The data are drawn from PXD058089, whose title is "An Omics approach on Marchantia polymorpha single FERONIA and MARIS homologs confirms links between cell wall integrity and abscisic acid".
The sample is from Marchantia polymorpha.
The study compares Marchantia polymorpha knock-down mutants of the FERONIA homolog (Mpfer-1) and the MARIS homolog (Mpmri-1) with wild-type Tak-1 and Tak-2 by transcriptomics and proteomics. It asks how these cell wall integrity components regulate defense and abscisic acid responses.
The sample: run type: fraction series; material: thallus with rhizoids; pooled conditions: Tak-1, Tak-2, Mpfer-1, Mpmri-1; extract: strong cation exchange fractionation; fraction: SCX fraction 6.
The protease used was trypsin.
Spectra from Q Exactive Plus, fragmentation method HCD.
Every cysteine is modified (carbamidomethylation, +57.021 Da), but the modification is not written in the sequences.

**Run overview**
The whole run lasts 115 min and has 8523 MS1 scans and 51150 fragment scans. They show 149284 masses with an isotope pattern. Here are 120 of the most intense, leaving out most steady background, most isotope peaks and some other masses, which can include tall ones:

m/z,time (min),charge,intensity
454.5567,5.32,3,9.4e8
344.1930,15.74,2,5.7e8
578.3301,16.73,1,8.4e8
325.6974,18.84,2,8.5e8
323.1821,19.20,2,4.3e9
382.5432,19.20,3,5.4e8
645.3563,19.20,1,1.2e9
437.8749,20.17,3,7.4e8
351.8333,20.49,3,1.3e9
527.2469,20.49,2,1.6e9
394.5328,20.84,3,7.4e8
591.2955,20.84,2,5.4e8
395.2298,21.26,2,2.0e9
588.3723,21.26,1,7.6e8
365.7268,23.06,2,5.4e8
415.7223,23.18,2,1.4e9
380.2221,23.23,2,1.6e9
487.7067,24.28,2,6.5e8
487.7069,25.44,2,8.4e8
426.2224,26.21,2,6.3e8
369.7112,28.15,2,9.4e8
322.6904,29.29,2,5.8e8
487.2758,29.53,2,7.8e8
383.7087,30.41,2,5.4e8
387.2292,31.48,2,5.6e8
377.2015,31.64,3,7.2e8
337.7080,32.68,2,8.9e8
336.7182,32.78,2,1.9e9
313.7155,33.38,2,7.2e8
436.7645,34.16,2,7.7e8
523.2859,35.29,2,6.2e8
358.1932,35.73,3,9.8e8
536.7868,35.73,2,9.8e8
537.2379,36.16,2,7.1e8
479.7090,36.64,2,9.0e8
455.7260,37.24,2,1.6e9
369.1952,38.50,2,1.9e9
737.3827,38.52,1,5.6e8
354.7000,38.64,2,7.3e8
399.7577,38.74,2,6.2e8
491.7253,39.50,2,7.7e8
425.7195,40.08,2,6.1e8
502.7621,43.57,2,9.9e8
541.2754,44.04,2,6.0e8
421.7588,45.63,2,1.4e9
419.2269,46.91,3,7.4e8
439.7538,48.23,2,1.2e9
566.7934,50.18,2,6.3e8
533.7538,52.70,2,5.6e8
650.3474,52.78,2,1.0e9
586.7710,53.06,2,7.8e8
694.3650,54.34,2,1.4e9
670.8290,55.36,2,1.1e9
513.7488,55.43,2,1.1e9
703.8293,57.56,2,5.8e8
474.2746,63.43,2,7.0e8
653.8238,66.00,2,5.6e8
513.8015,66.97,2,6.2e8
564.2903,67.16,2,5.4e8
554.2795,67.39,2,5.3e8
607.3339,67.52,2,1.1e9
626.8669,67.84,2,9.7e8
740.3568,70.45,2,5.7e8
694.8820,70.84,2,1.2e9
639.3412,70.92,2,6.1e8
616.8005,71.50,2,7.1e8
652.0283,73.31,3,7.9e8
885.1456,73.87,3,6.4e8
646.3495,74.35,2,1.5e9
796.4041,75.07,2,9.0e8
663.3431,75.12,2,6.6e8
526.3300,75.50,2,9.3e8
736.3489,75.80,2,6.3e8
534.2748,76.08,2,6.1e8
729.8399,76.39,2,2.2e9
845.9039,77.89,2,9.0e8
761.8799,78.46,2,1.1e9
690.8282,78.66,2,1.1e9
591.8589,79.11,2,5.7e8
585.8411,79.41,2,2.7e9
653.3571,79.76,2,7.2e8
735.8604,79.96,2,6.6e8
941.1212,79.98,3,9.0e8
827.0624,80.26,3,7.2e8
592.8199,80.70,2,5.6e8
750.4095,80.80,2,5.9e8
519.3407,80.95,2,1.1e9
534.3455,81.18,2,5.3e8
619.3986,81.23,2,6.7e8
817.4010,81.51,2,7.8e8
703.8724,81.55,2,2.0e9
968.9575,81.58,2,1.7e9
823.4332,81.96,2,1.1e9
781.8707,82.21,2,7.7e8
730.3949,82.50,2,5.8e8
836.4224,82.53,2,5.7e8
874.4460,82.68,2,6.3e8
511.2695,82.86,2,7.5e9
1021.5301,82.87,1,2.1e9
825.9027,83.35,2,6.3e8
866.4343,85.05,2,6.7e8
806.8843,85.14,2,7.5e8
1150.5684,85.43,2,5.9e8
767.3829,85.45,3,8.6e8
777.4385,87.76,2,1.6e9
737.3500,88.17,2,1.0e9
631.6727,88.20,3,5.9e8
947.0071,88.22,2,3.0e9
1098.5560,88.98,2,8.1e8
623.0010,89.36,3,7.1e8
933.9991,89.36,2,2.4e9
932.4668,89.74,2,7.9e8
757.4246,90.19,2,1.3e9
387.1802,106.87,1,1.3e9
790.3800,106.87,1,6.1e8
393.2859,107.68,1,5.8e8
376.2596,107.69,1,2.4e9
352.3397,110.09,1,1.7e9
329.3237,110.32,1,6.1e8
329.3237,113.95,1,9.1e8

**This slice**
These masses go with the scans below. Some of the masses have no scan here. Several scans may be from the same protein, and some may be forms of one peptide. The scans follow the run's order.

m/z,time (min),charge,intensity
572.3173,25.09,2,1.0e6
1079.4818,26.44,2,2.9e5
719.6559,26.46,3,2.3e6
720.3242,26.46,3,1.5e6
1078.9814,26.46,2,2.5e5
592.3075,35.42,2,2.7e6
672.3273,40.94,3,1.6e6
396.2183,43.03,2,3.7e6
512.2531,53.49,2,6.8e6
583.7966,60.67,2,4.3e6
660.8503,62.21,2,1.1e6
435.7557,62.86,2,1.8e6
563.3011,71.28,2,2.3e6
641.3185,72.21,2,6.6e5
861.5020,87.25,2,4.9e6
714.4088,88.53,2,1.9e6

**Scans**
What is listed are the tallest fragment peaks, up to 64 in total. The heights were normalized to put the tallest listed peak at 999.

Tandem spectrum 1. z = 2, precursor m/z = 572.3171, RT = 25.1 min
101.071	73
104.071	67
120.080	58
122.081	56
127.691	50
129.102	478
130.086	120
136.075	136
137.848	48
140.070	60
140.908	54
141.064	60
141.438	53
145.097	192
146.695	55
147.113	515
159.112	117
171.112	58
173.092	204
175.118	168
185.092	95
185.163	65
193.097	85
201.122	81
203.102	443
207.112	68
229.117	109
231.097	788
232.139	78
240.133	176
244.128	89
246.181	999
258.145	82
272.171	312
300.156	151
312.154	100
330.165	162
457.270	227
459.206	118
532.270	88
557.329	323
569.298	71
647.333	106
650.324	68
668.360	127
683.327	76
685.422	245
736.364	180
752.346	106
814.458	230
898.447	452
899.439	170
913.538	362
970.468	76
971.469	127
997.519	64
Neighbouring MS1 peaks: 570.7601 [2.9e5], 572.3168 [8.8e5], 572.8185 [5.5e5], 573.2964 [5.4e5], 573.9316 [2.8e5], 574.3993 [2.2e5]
Proposed sequence: TEVEKPVDVK [near certain]
From: SAP domain-containing protein (AXG93_412s1140, A0A176VQI2)
Ions assigned: y1-H2O (129.102), y1-NH3 (130.086), y1 (147.113), int EV-CO (201.122), a2 (203.102), int EV (229.117), b2 (231.097), int EK-H2O (240.133), y2 (246.181), int EK (258.145), b3-H2O (312.154), b3 (330.165), y8(2+) (457.270), b4 (459.206), y5 (557.329), b5-H2O (569.298), y6 (685.422), y7 (814.458), b8 (898.447), y8 (913.538), b9 (997.519)

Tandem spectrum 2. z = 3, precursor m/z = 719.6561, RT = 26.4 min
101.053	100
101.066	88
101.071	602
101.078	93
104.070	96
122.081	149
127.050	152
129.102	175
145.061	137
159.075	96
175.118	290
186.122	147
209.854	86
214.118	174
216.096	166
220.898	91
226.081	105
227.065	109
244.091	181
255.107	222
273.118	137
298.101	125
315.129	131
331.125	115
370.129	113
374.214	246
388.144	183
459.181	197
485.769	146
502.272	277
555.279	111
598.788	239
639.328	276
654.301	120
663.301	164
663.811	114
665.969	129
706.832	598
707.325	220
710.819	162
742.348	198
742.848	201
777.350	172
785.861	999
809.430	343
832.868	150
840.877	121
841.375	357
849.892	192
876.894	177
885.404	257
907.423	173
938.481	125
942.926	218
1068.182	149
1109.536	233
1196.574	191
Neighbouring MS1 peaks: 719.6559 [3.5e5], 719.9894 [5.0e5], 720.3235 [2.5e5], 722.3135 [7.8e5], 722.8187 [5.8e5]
Proposed sequence: GSQDAQSASESGNEGLHQAQR [near certain]
From: Uncharacterized protein (AXG93_3751s1080, A0A176W199)
Ions assigned: imm(Q) (101.071), b2-H2O (127.050), b2 (145.061), int SA (159.075), y1 (175.118), int SQ (216.096), int QD (244.091), b3-H2O (255.107), b3 (273.118), int QDA (315.129), int SQD (331.125), b4-H2O (370.129), y3 (374.214), b4 (388.144), b5 (459.181), y4 (502.272), y10(2+) (555.279), y11(2+) (598.788), y5 (639.328), y12-H2O(2+) (654.301), y12(2+) (663.301), y13(2+) (706.832), y14(2+) (742.348), y14(2+) isotope (742.848), y15-NH3(2+) (777.350), y15(2+) (785.861), y7 (809.430), y16-H2O(2+) (840.877), y16-NH3(2+) (841.375), y16(2+) (849.892), y17-NH3(2+) (876.894), y17(2+) (885.404), y8 (938.481), y18(2+) (942.926), y10 (1109.536), y11 (1196.574)

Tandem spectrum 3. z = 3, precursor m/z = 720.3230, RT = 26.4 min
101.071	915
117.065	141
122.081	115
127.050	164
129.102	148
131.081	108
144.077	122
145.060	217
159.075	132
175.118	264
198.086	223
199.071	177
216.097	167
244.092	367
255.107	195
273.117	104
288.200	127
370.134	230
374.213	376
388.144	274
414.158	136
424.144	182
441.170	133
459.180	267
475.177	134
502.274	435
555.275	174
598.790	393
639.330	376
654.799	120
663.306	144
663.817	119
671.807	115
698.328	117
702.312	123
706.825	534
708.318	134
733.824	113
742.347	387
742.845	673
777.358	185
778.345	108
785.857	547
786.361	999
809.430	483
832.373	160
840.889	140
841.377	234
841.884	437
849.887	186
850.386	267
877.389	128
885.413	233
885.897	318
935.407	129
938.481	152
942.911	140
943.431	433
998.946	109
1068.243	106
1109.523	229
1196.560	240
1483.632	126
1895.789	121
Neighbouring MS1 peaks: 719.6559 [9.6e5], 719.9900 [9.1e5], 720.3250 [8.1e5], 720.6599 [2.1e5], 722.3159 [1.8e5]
Proposed sequence: GSQDAQSASESGNEGLHQAQR isolated at M+2 [near certain]
From: Uncharacterized protein (AXG93_3751s1080, A0A176W199)
Ions assigned: imm(Q) (101.071), a2 (117.065), b2-H2O (127.050), int SA-CO (131.081), b2 (145.060), int SA (159.075), y1 (175.118), int SQ-H2O (198.086), int SQ (216.097), int QD (244.092), b3-H2O (255.107), b3 (273.117), b4-H2O (370.134), y3 (374.213), b4 (388.144), b5-H2O (441.170), b5 (459.180), y4 (502.274), y10(2+) (555.275), y11(2+) (598.790), y5 (639.330), y12-NH3(2+) (654.799), y12(2+) (663.306), y13(2+) (706.825), y14-NH3(2+) (733.824), y14(2+) (742.347), y14(2+) isotope (742.845), y15-NH3(2+) (777.358), y15(2+) (785.857), y15(2+) isotope (786.361), y7 (809.430), y16-H2O(2+) (840.889), y16-NH3(2+) (841.377), y16-NH3(2+) isotope (841.884), y16(2+) (849.887), y16(2+) isotope (850.386), y17(2+) (885.413), y8 (938.481), y18(2+) (942.911), y10 (1109.523), y11 (1196.560)

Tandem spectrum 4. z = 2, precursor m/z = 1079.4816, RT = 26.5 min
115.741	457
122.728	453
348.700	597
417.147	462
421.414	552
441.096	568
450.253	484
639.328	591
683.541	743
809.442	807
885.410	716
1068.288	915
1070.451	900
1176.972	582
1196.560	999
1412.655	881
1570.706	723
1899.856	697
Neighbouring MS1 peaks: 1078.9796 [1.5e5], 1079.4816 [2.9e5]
Proposed sequence: GSQDAQSASESGNEGLHQAQR isolated at M+1 [very likely]
From: Uncharacterized protein (AXG93_3751s1080, A0A176W199)
Ions assigned: y5 (639.328), y7 (809.442), y17(2+) (885.410), precursor-NH3(2+) (1070.451), y11 (1196.560), y13 (1412.655), y15 (1570.706)

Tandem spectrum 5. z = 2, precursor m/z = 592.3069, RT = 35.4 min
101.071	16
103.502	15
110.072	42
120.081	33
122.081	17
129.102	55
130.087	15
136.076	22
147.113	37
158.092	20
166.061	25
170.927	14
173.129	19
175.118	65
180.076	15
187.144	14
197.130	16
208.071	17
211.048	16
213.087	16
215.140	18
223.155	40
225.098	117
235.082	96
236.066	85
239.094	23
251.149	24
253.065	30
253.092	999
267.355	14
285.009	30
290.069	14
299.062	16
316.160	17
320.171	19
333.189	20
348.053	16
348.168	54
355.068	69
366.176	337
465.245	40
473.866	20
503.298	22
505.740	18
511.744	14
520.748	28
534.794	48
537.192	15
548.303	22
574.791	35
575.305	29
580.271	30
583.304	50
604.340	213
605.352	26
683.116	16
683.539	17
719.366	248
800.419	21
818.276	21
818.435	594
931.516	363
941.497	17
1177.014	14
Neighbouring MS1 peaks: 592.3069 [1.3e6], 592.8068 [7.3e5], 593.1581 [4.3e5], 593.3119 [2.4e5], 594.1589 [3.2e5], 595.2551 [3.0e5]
Proposed sequence: DHIVDTAVSAR [near certain]
From: Uncharacterized protein (AXG93_3751s1080, A0A176W199)
Ions assigned: imm(H) (110.072), y1-NH3 (158.092), y1 (175.118), int HI-CO (223.155), a2 (225.098), b2-H2O (235.082), int HI (251.149), b2 (253.092), y3-NH3 (316.160), y3 (333.189), b3-H2O (348.168), b3 (366.176), b4 (465.245), y10(2+) (534.794), b5 (580.271), precursor-H2O(2+) (583.304), y6 (604.340), y7 (719.366), y8-H2O (800.419), y8 (818.435), y9 (931.516)

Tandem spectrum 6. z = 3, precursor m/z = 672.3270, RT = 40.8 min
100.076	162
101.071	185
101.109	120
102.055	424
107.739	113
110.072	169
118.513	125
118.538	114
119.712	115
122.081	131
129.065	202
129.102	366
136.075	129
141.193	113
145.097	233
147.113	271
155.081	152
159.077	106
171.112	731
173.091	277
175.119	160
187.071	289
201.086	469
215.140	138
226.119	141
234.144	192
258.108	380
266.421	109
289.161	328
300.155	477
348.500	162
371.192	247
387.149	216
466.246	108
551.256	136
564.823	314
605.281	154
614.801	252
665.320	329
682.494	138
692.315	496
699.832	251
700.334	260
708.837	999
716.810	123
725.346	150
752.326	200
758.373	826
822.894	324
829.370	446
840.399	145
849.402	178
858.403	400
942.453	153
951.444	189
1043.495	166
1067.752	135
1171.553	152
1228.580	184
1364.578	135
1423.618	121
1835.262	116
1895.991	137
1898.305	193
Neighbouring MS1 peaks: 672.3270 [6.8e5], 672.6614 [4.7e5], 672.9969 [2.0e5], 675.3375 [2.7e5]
Proposed sequence: LGEAEVSTGQTLHSGADQSK [near certain]
From: Uncharacterized protein (AXG93_3751s1080, A0A176W199)
Ions assigned: imm(Q) (101.071), imm(E) (102.055), imm(H) (110.072), int GA (129.065), y1-H2O (129.102), y1 (147.113), int TG (159.077), b2 (171.112), y3-NH3(2+) (173.091), int GE (187.071), int EA (201.086), int TL (215.140), y2 (234.144), int GEA (258.108), b3 (300.155), b4 (371.192), int GEAE (387.149), y6 (605.281), y12(2+) (614.801), y13(2+) (665.320), y7 (692.315), y14-H2O(2+) (699.832), y14-NH3(2+) (700.334), y14(2+) (708.837), b15-H2O(2+) (725.346), y15(2+) (758.373), y16(2+) (822.894), y8 (829.370), y17-H2O(2+) (849.402), y17(2+) (858.403), y9 (942.453), y19(2+) (951.444), y10 (1043.495), y11 (1171.553), y12 (1228.580)

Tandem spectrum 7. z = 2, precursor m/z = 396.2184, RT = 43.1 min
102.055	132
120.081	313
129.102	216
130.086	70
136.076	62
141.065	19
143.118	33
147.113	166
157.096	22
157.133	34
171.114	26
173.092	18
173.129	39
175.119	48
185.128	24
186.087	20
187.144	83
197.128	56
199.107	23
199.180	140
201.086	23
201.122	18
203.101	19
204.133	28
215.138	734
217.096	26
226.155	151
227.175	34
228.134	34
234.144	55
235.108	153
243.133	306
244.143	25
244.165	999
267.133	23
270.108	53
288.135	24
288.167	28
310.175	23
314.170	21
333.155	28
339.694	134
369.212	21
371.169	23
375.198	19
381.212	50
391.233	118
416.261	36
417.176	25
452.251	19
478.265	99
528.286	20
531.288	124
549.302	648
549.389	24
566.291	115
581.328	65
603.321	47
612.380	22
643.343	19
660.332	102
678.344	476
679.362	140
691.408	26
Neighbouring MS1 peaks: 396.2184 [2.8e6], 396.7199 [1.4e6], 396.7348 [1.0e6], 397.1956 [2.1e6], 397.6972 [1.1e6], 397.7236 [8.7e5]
Proposed sequence: LEASFPK [near certain]
From: SAP domain-containing protein (AXG93_412s1140, A0A176VQI2)
Ions assigned: imm(E) (102.055), imm(F) (120.081), y1-H2O (129.102), y1-NH3 (130.086), y1 (147.113), int EA-CO (173.092), int EA (201.086), a2 (215.138), int SF-H2O (217.096), y2-H2O (226.155), int SF (235.108), b2 (243.133), y2 (244.165), b3 (314.170), y3 (391.233), y4 (478.265), y5-H2O (531.288), y5 (549.302), y6-H2O (660.332), y6 (678.344)

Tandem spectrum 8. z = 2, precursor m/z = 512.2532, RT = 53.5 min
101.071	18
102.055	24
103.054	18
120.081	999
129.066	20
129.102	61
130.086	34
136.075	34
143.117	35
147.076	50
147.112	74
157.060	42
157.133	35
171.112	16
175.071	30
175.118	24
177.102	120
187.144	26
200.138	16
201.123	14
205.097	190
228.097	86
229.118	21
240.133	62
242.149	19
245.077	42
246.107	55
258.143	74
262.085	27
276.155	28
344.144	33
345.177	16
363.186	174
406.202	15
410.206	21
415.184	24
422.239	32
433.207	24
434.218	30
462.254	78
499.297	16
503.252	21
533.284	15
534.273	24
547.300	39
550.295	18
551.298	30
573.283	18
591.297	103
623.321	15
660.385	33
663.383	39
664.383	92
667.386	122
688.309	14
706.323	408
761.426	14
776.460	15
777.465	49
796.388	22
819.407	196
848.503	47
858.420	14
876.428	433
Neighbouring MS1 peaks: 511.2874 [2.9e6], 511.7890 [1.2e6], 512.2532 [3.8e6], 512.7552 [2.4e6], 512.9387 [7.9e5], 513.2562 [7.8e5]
Proposed sequence: FGIDEVSEK [near certain]
From: SAP domain-containing protein (AXG93_412s1140, A0A176VQI2)
Ions assigned: imm(E) (102.055), imm(F) (120.081), y1-H2O (129.102), y1-NH3 (130.086), int GI-CO (143.117), y1 (147.112), int GI (171.112), a2 (177.102), int ID-CO (201.123), b2 (205.097), int ID (229.118), int DE (245.077), y2-H2O (258.143), y2 (276.155), int DEV (344.144), y3-H2O (345.177), y3 (363.186), y7(2+) (410.206), int GIDE (415.184), b4 (433.207), y4 (462.254), precursor-H2O(2+) (503.252), y5-H2O (573.283), y5 (591.297), y6-H2O (688.309), y6 (706.323), y7 (819.407), y8-H2O (858.420), y8 (876.428)
Likely interfering peptide: SSAIIQFQK [z=2] - b2 (175.071), b3 (246.107), y3 (422.239), y4 (550.295), y5 (663.383), y6 (776.460)

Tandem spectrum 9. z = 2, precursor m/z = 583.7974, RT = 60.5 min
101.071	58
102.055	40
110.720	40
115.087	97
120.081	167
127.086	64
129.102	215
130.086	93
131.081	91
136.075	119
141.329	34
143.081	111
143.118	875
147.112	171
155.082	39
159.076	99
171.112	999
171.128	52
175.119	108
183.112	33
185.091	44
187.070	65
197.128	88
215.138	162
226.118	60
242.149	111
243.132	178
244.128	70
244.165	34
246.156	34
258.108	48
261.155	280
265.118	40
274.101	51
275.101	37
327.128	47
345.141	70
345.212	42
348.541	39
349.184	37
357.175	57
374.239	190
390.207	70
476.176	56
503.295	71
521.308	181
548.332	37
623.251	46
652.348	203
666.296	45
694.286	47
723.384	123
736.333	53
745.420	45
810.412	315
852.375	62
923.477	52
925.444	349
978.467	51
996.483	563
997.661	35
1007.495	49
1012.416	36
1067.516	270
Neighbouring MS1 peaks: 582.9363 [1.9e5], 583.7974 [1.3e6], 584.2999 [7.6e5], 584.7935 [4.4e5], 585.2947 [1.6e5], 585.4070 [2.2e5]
Proposed sequence: VAADSAMFLNK [near certain]
From: Purple acid phosphatase (AXG93_1658s1080, A0A176WL59)
Ions assigned: int AA-CO (115.087), imm(F) (120.081), y1-H2O (129.102), y1-NH3 (130.086), int SA-CO (131.081), int AA (143.081), a2 (143.118), y1 (147.112), int SA (159.076), b2 (171.112), int AD (187.070), b3 (242.149), y2-NH3 (244.128), int AAD (258.108), y2 (261.155), int ADS (274.101), int AADS (345.141), b4 (357.175), y3 (374.239), y4-H2O (503.295), y4 (521.308), y5 (652.348), y6 (723.384), y7 (810.412), y8 (925.444), y9-H2O (978.467), y9 (996.483), y10 (1067.516)

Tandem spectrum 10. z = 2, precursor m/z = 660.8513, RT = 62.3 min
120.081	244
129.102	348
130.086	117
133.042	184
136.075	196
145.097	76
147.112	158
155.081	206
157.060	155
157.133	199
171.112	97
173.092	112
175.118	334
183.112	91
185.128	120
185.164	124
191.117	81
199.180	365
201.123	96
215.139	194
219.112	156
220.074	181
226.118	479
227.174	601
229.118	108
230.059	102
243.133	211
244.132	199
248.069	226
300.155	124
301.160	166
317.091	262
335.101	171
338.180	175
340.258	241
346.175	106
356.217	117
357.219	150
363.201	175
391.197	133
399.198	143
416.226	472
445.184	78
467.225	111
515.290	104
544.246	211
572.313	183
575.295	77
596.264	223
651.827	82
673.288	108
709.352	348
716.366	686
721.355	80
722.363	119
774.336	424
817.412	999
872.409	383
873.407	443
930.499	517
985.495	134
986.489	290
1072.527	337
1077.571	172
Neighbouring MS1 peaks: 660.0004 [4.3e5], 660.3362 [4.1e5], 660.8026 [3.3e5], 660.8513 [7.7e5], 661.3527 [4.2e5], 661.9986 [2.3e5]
Proposed sequence: ATAFLTGSGVPGSR [near certain]
From: Protein KTI12 homolog (MARPO_0008s0061, A0A2R6XMD6)
Ions assigned: imm(F) (120.081), a2 (145.097), b2-H2O (155.081), b2 (173.092), y1 (175.118), b3-H2O (226.118), b3 (244.132), y3-H2O (301.160), a4 (363.201), b4 (391.197), y4-NH3 (399.198), y4 (416.226), y5 (515.290), y6 (572.313), y8 (716.366), y9 (817.412), y10 (930.499), y11 (1077.571)

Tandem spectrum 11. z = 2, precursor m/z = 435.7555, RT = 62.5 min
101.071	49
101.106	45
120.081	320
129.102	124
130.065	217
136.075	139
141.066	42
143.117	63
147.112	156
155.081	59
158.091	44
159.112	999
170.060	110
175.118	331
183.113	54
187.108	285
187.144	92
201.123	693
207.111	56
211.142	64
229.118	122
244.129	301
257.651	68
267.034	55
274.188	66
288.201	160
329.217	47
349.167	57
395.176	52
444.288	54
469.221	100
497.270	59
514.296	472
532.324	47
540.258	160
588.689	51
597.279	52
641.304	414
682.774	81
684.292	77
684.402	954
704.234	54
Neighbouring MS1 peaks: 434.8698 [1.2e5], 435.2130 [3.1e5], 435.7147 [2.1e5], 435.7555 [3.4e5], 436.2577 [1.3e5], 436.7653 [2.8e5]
Proposed sequence: SVGLPELR [likely]
From: Protein KTI12 homolog (MARPO_0008s0061, A0A2R6XMD6), if the peptide is right
Ions assigned: y1-NH3 (158.091), a2 (159.112), y1 (175.118), b2 (187.108), int LP (211.142), b3 (244.129), y4(2+) (257.651), y2 (288.201), y4-NH3 (497.270), y4 (514.296), y6 (684.402)

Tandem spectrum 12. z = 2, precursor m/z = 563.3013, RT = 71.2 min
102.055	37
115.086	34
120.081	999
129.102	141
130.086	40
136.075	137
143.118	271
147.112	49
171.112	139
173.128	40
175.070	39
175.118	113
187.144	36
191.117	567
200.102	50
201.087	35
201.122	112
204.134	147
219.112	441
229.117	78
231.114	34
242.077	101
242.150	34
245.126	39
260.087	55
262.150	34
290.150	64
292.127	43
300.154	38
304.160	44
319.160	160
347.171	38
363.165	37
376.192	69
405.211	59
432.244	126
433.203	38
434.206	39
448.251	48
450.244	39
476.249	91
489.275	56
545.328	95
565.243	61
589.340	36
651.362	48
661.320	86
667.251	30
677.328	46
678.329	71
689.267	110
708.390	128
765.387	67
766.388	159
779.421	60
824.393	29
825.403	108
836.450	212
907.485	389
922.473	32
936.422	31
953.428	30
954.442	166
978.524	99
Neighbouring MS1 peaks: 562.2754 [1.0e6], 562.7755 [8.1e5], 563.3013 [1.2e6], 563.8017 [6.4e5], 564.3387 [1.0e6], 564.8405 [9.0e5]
Proposed sequence: FAAGAYLIDGK [near certain]
From: Uncharacterized protein (AXG93_421s1140, A0A176VJH7)
Ions assigned: imm(F) (120.081), y1-H2O (129.102), y1-NH3 (130.086), imm(Y) (136.075), y1 (147.112), a2 (191.117), int AAG (200.102), int ID-CO (201.122), y2 (204.134), b2 (219.112), int ID (229.117), b3 (290.150), int GAY (292.127), y3 (319.160), b4 (347.171), int AGAY (363.165), int GAYL (405.211), y4 (432.244), y5 (545.328), y6 (708.390), y7 (779.421), y8 (836.450), y9 (907.485), b9 (922.473), y10 (978.524)

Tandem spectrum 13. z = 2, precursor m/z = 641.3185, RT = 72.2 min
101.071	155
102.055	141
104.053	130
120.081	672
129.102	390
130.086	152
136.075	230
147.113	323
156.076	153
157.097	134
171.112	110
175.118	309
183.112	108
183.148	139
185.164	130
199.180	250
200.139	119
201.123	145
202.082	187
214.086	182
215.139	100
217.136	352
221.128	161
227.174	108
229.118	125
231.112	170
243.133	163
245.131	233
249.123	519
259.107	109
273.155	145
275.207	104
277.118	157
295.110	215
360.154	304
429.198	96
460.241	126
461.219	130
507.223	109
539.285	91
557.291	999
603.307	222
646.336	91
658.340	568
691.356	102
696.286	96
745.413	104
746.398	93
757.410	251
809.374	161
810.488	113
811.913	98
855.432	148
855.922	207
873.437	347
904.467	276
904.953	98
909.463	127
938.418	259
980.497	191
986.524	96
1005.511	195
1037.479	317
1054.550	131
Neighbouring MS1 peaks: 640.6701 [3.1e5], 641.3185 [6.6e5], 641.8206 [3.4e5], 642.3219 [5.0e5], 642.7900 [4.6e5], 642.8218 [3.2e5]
Proposed sequence: EFTFVTPPESK [very likely]
From: Purple acid phosphatase (AXG93_1658s1080, A0A176WL59)
Ions assigned: a1 (102.055), imm(F) (120.081), y1-H2O (129.102), y1-NH3 (130.086), y1 (147.113), a2 (249.123), b2-H2O (259.107), b2 (277.118), b3-H2O (360.154), y4 (460.241), b4-H2O (507.223), y5-H2O (539.285), y5 (557.291), y6 (658.340), y7 (757.410), y8 (904.467), y9 (1005.511)

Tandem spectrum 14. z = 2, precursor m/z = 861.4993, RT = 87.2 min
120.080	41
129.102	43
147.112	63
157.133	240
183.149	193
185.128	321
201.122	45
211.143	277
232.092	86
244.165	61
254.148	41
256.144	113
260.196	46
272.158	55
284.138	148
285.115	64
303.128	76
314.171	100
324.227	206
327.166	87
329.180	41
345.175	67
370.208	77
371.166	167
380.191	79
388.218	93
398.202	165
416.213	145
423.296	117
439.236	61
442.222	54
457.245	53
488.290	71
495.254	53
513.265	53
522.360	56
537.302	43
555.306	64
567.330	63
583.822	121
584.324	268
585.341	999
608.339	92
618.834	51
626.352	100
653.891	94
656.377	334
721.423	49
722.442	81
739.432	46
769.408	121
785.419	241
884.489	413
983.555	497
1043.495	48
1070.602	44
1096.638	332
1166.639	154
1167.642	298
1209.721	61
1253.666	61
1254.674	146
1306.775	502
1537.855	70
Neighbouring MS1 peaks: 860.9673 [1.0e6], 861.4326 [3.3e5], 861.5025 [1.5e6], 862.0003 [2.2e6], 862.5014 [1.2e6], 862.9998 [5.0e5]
Proposed sequence: LASGSPIIVVEAPPMLK [near certain]
From: Uncharacterized protein (AXG93_421s1140, A0A176VJH7)
Ions assigned: y1-H2O (129.102), y1 (147.112), a2 (157.133), int PI-CO (183.149), b2 (185.128), int PI (211.143), int SGS (232.092), a3 (244.165), b3-H2O (254.148), y2 (260.196), b3 (272.158), int ASGS (303.128), int PII (324.227), b4 (329.180), a5 (388.218), b5-H2O (398.202), b5 (416.213), int PIIV (423.296), int PPML (439.236), y4 (488.290), b6-H2O (495.254), b6 (513.265), int PIIVV (522.360), y5 (585.341), b7-H2O (608.339), b7 (626.352), y12(2+) (653.891), y6 (656.377), b8-H2O (721.423), b8 (739.432), y7 (785.419), y8 (884.489), y9 (983.555), y10 (1096.638), y11 (1209.721), y12 (1306.775), y15 (1537.855)

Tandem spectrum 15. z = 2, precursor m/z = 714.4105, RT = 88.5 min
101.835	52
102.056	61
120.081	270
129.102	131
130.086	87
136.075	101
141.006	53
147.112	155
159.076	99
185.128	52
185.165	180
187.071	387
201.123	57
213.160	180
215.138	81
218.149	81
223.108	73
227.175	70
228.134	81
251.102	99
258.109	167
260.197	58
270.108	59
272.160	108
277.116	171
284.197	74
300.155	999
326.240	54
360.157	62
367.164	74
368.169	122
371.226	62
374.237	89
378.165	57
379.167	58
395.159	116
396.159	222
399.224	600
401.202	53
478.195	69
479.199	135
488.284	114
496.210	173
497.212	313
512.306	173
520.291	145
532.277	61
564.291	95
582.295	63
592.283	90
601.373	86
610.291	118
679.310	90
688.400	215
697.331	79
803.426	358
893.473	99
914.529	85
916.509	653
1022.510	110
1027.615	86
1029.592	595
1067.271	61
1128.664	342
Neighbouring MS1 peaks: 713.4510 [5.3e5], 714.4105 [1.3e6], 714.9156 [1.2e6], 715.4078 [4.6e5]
Proposed sequence: DAIVIIDSLNNIK [near certain]
From: Protein KTI12 homolog (MARPO_0008s0061, A0A2R6XMD6)
Ions assigned: y1-H2O (129.102), y1-NH3 (130.086), y1 (147.112), a2 (159.076), int AI (185.128), int IV-CO (185.165), b2 (187.071), int SL (201.123), int IV (213.160), int II (227.175), int LN (228.134), y2 (260.197), a3 (272.160), int AIV (284.197), b3 (300.155), a4 (371.226), y3 (374.237), b4 (399.224), y4 (488.284), b5 (512.306), y5 (601.373), y6 (688.400), y7 (803.426), y8 (916.509), y9 (1029.592), y10 (1128.664)

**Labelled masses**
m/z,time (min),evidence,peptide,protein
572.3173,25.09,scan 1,TEVEKPVDVK,SAP domain-containing protein (A0A176VQI2)
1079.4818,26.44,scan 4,GSQDAQSASESGNEGLHQAQR isolated at M+1,Uncharacterized protein (A0A176W199)
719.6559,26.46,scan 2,GSQDAQSASESGNEGLHQAQR,Uncharacterized protein (A0A176W199)
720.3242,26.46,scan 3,GSQDAQSASESGNEGLHQAQR isolated at M+2,Uncharacterized protein (A0A176W199)
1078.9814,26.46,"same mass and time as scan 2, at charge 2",GSQDAQSASESGNEGLHQAQR,Uncharacterized protein (A0A176W199)
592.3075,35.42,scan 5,DHIVDTAVSAR,Uncharacterized protein (A0A176W199)
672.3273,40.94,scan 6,LGEAEVSTGQTLHSGADQSK,Uncharacterized protein (A0A176W199)
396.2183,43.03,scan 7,LEASFPK,SAP domain-containing protein (A0A176VQI2)
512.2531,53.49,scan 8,FGIDEVSEK,SAP domain-containing protein (A0A176VQI2)
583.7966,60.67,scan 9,VAADSAMFLNK,Purple acid phosphatase (A0A176WL59)
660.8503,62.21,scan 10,ATAFLTGSGVPGSR,Protein KTI12 homolog (A0A2R6XMD6)
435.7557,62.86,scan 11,SVGLPELR (uncertain),"Protein KTI12 homolog (A0A2R6XMD6), if the peptide is right"
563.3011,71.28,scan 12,FAAGAYLIDGK,Uncharacterized protein (A0A176VJH7)
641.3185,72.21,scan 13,EFTFVTPPESK,Purple acid phosphatase (A0A176WL59)
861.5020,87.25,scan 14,LASGSPIIVVEAPPMLK,Uncharacterized protein (A0A176VJH7)
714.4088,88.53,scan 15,DAIVIIDSLNNIK,Protein KTI12 homolog (A0A2R6XMD6)

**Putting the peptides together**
- Scans 1, 7 and 8: 3 peptides of SAP domain-containing protein (AXG93_412s1140, A0A176VQI2). These scans cover residues 43-49, 83-92 and 249-257 of its 329 residues.
- Scans 2, 3, 4, 5 and 6: 3 peptides of Uncharacterized protein (AXG93_3751s1080, A0A176W199). These scans cover residues 59-79, 283-302 and 486-496 of its 550 residues.
- Scans 9 and 13: 2 peptides of Purple acid phosphatase (AXG93_1658s1080, A0A176WL59). These scans cover residues 143-153 and 441-451 of its 454 residues.
- Scans 10 and 15: 2 peptides of Protein KTI12 homolog (MARPO_0008s0061, A0A2R6XMD6). These scans cover residues 73-85 and 174-187 of its 301 residues. Scan 11 may belong here too.
- Scans 12 and 14: 2 peptides of Uncharacterized protein (AXG93_421s1140, A0A176VJH7). These scans cover residues 95-111 and 147-157 of its 165 residues.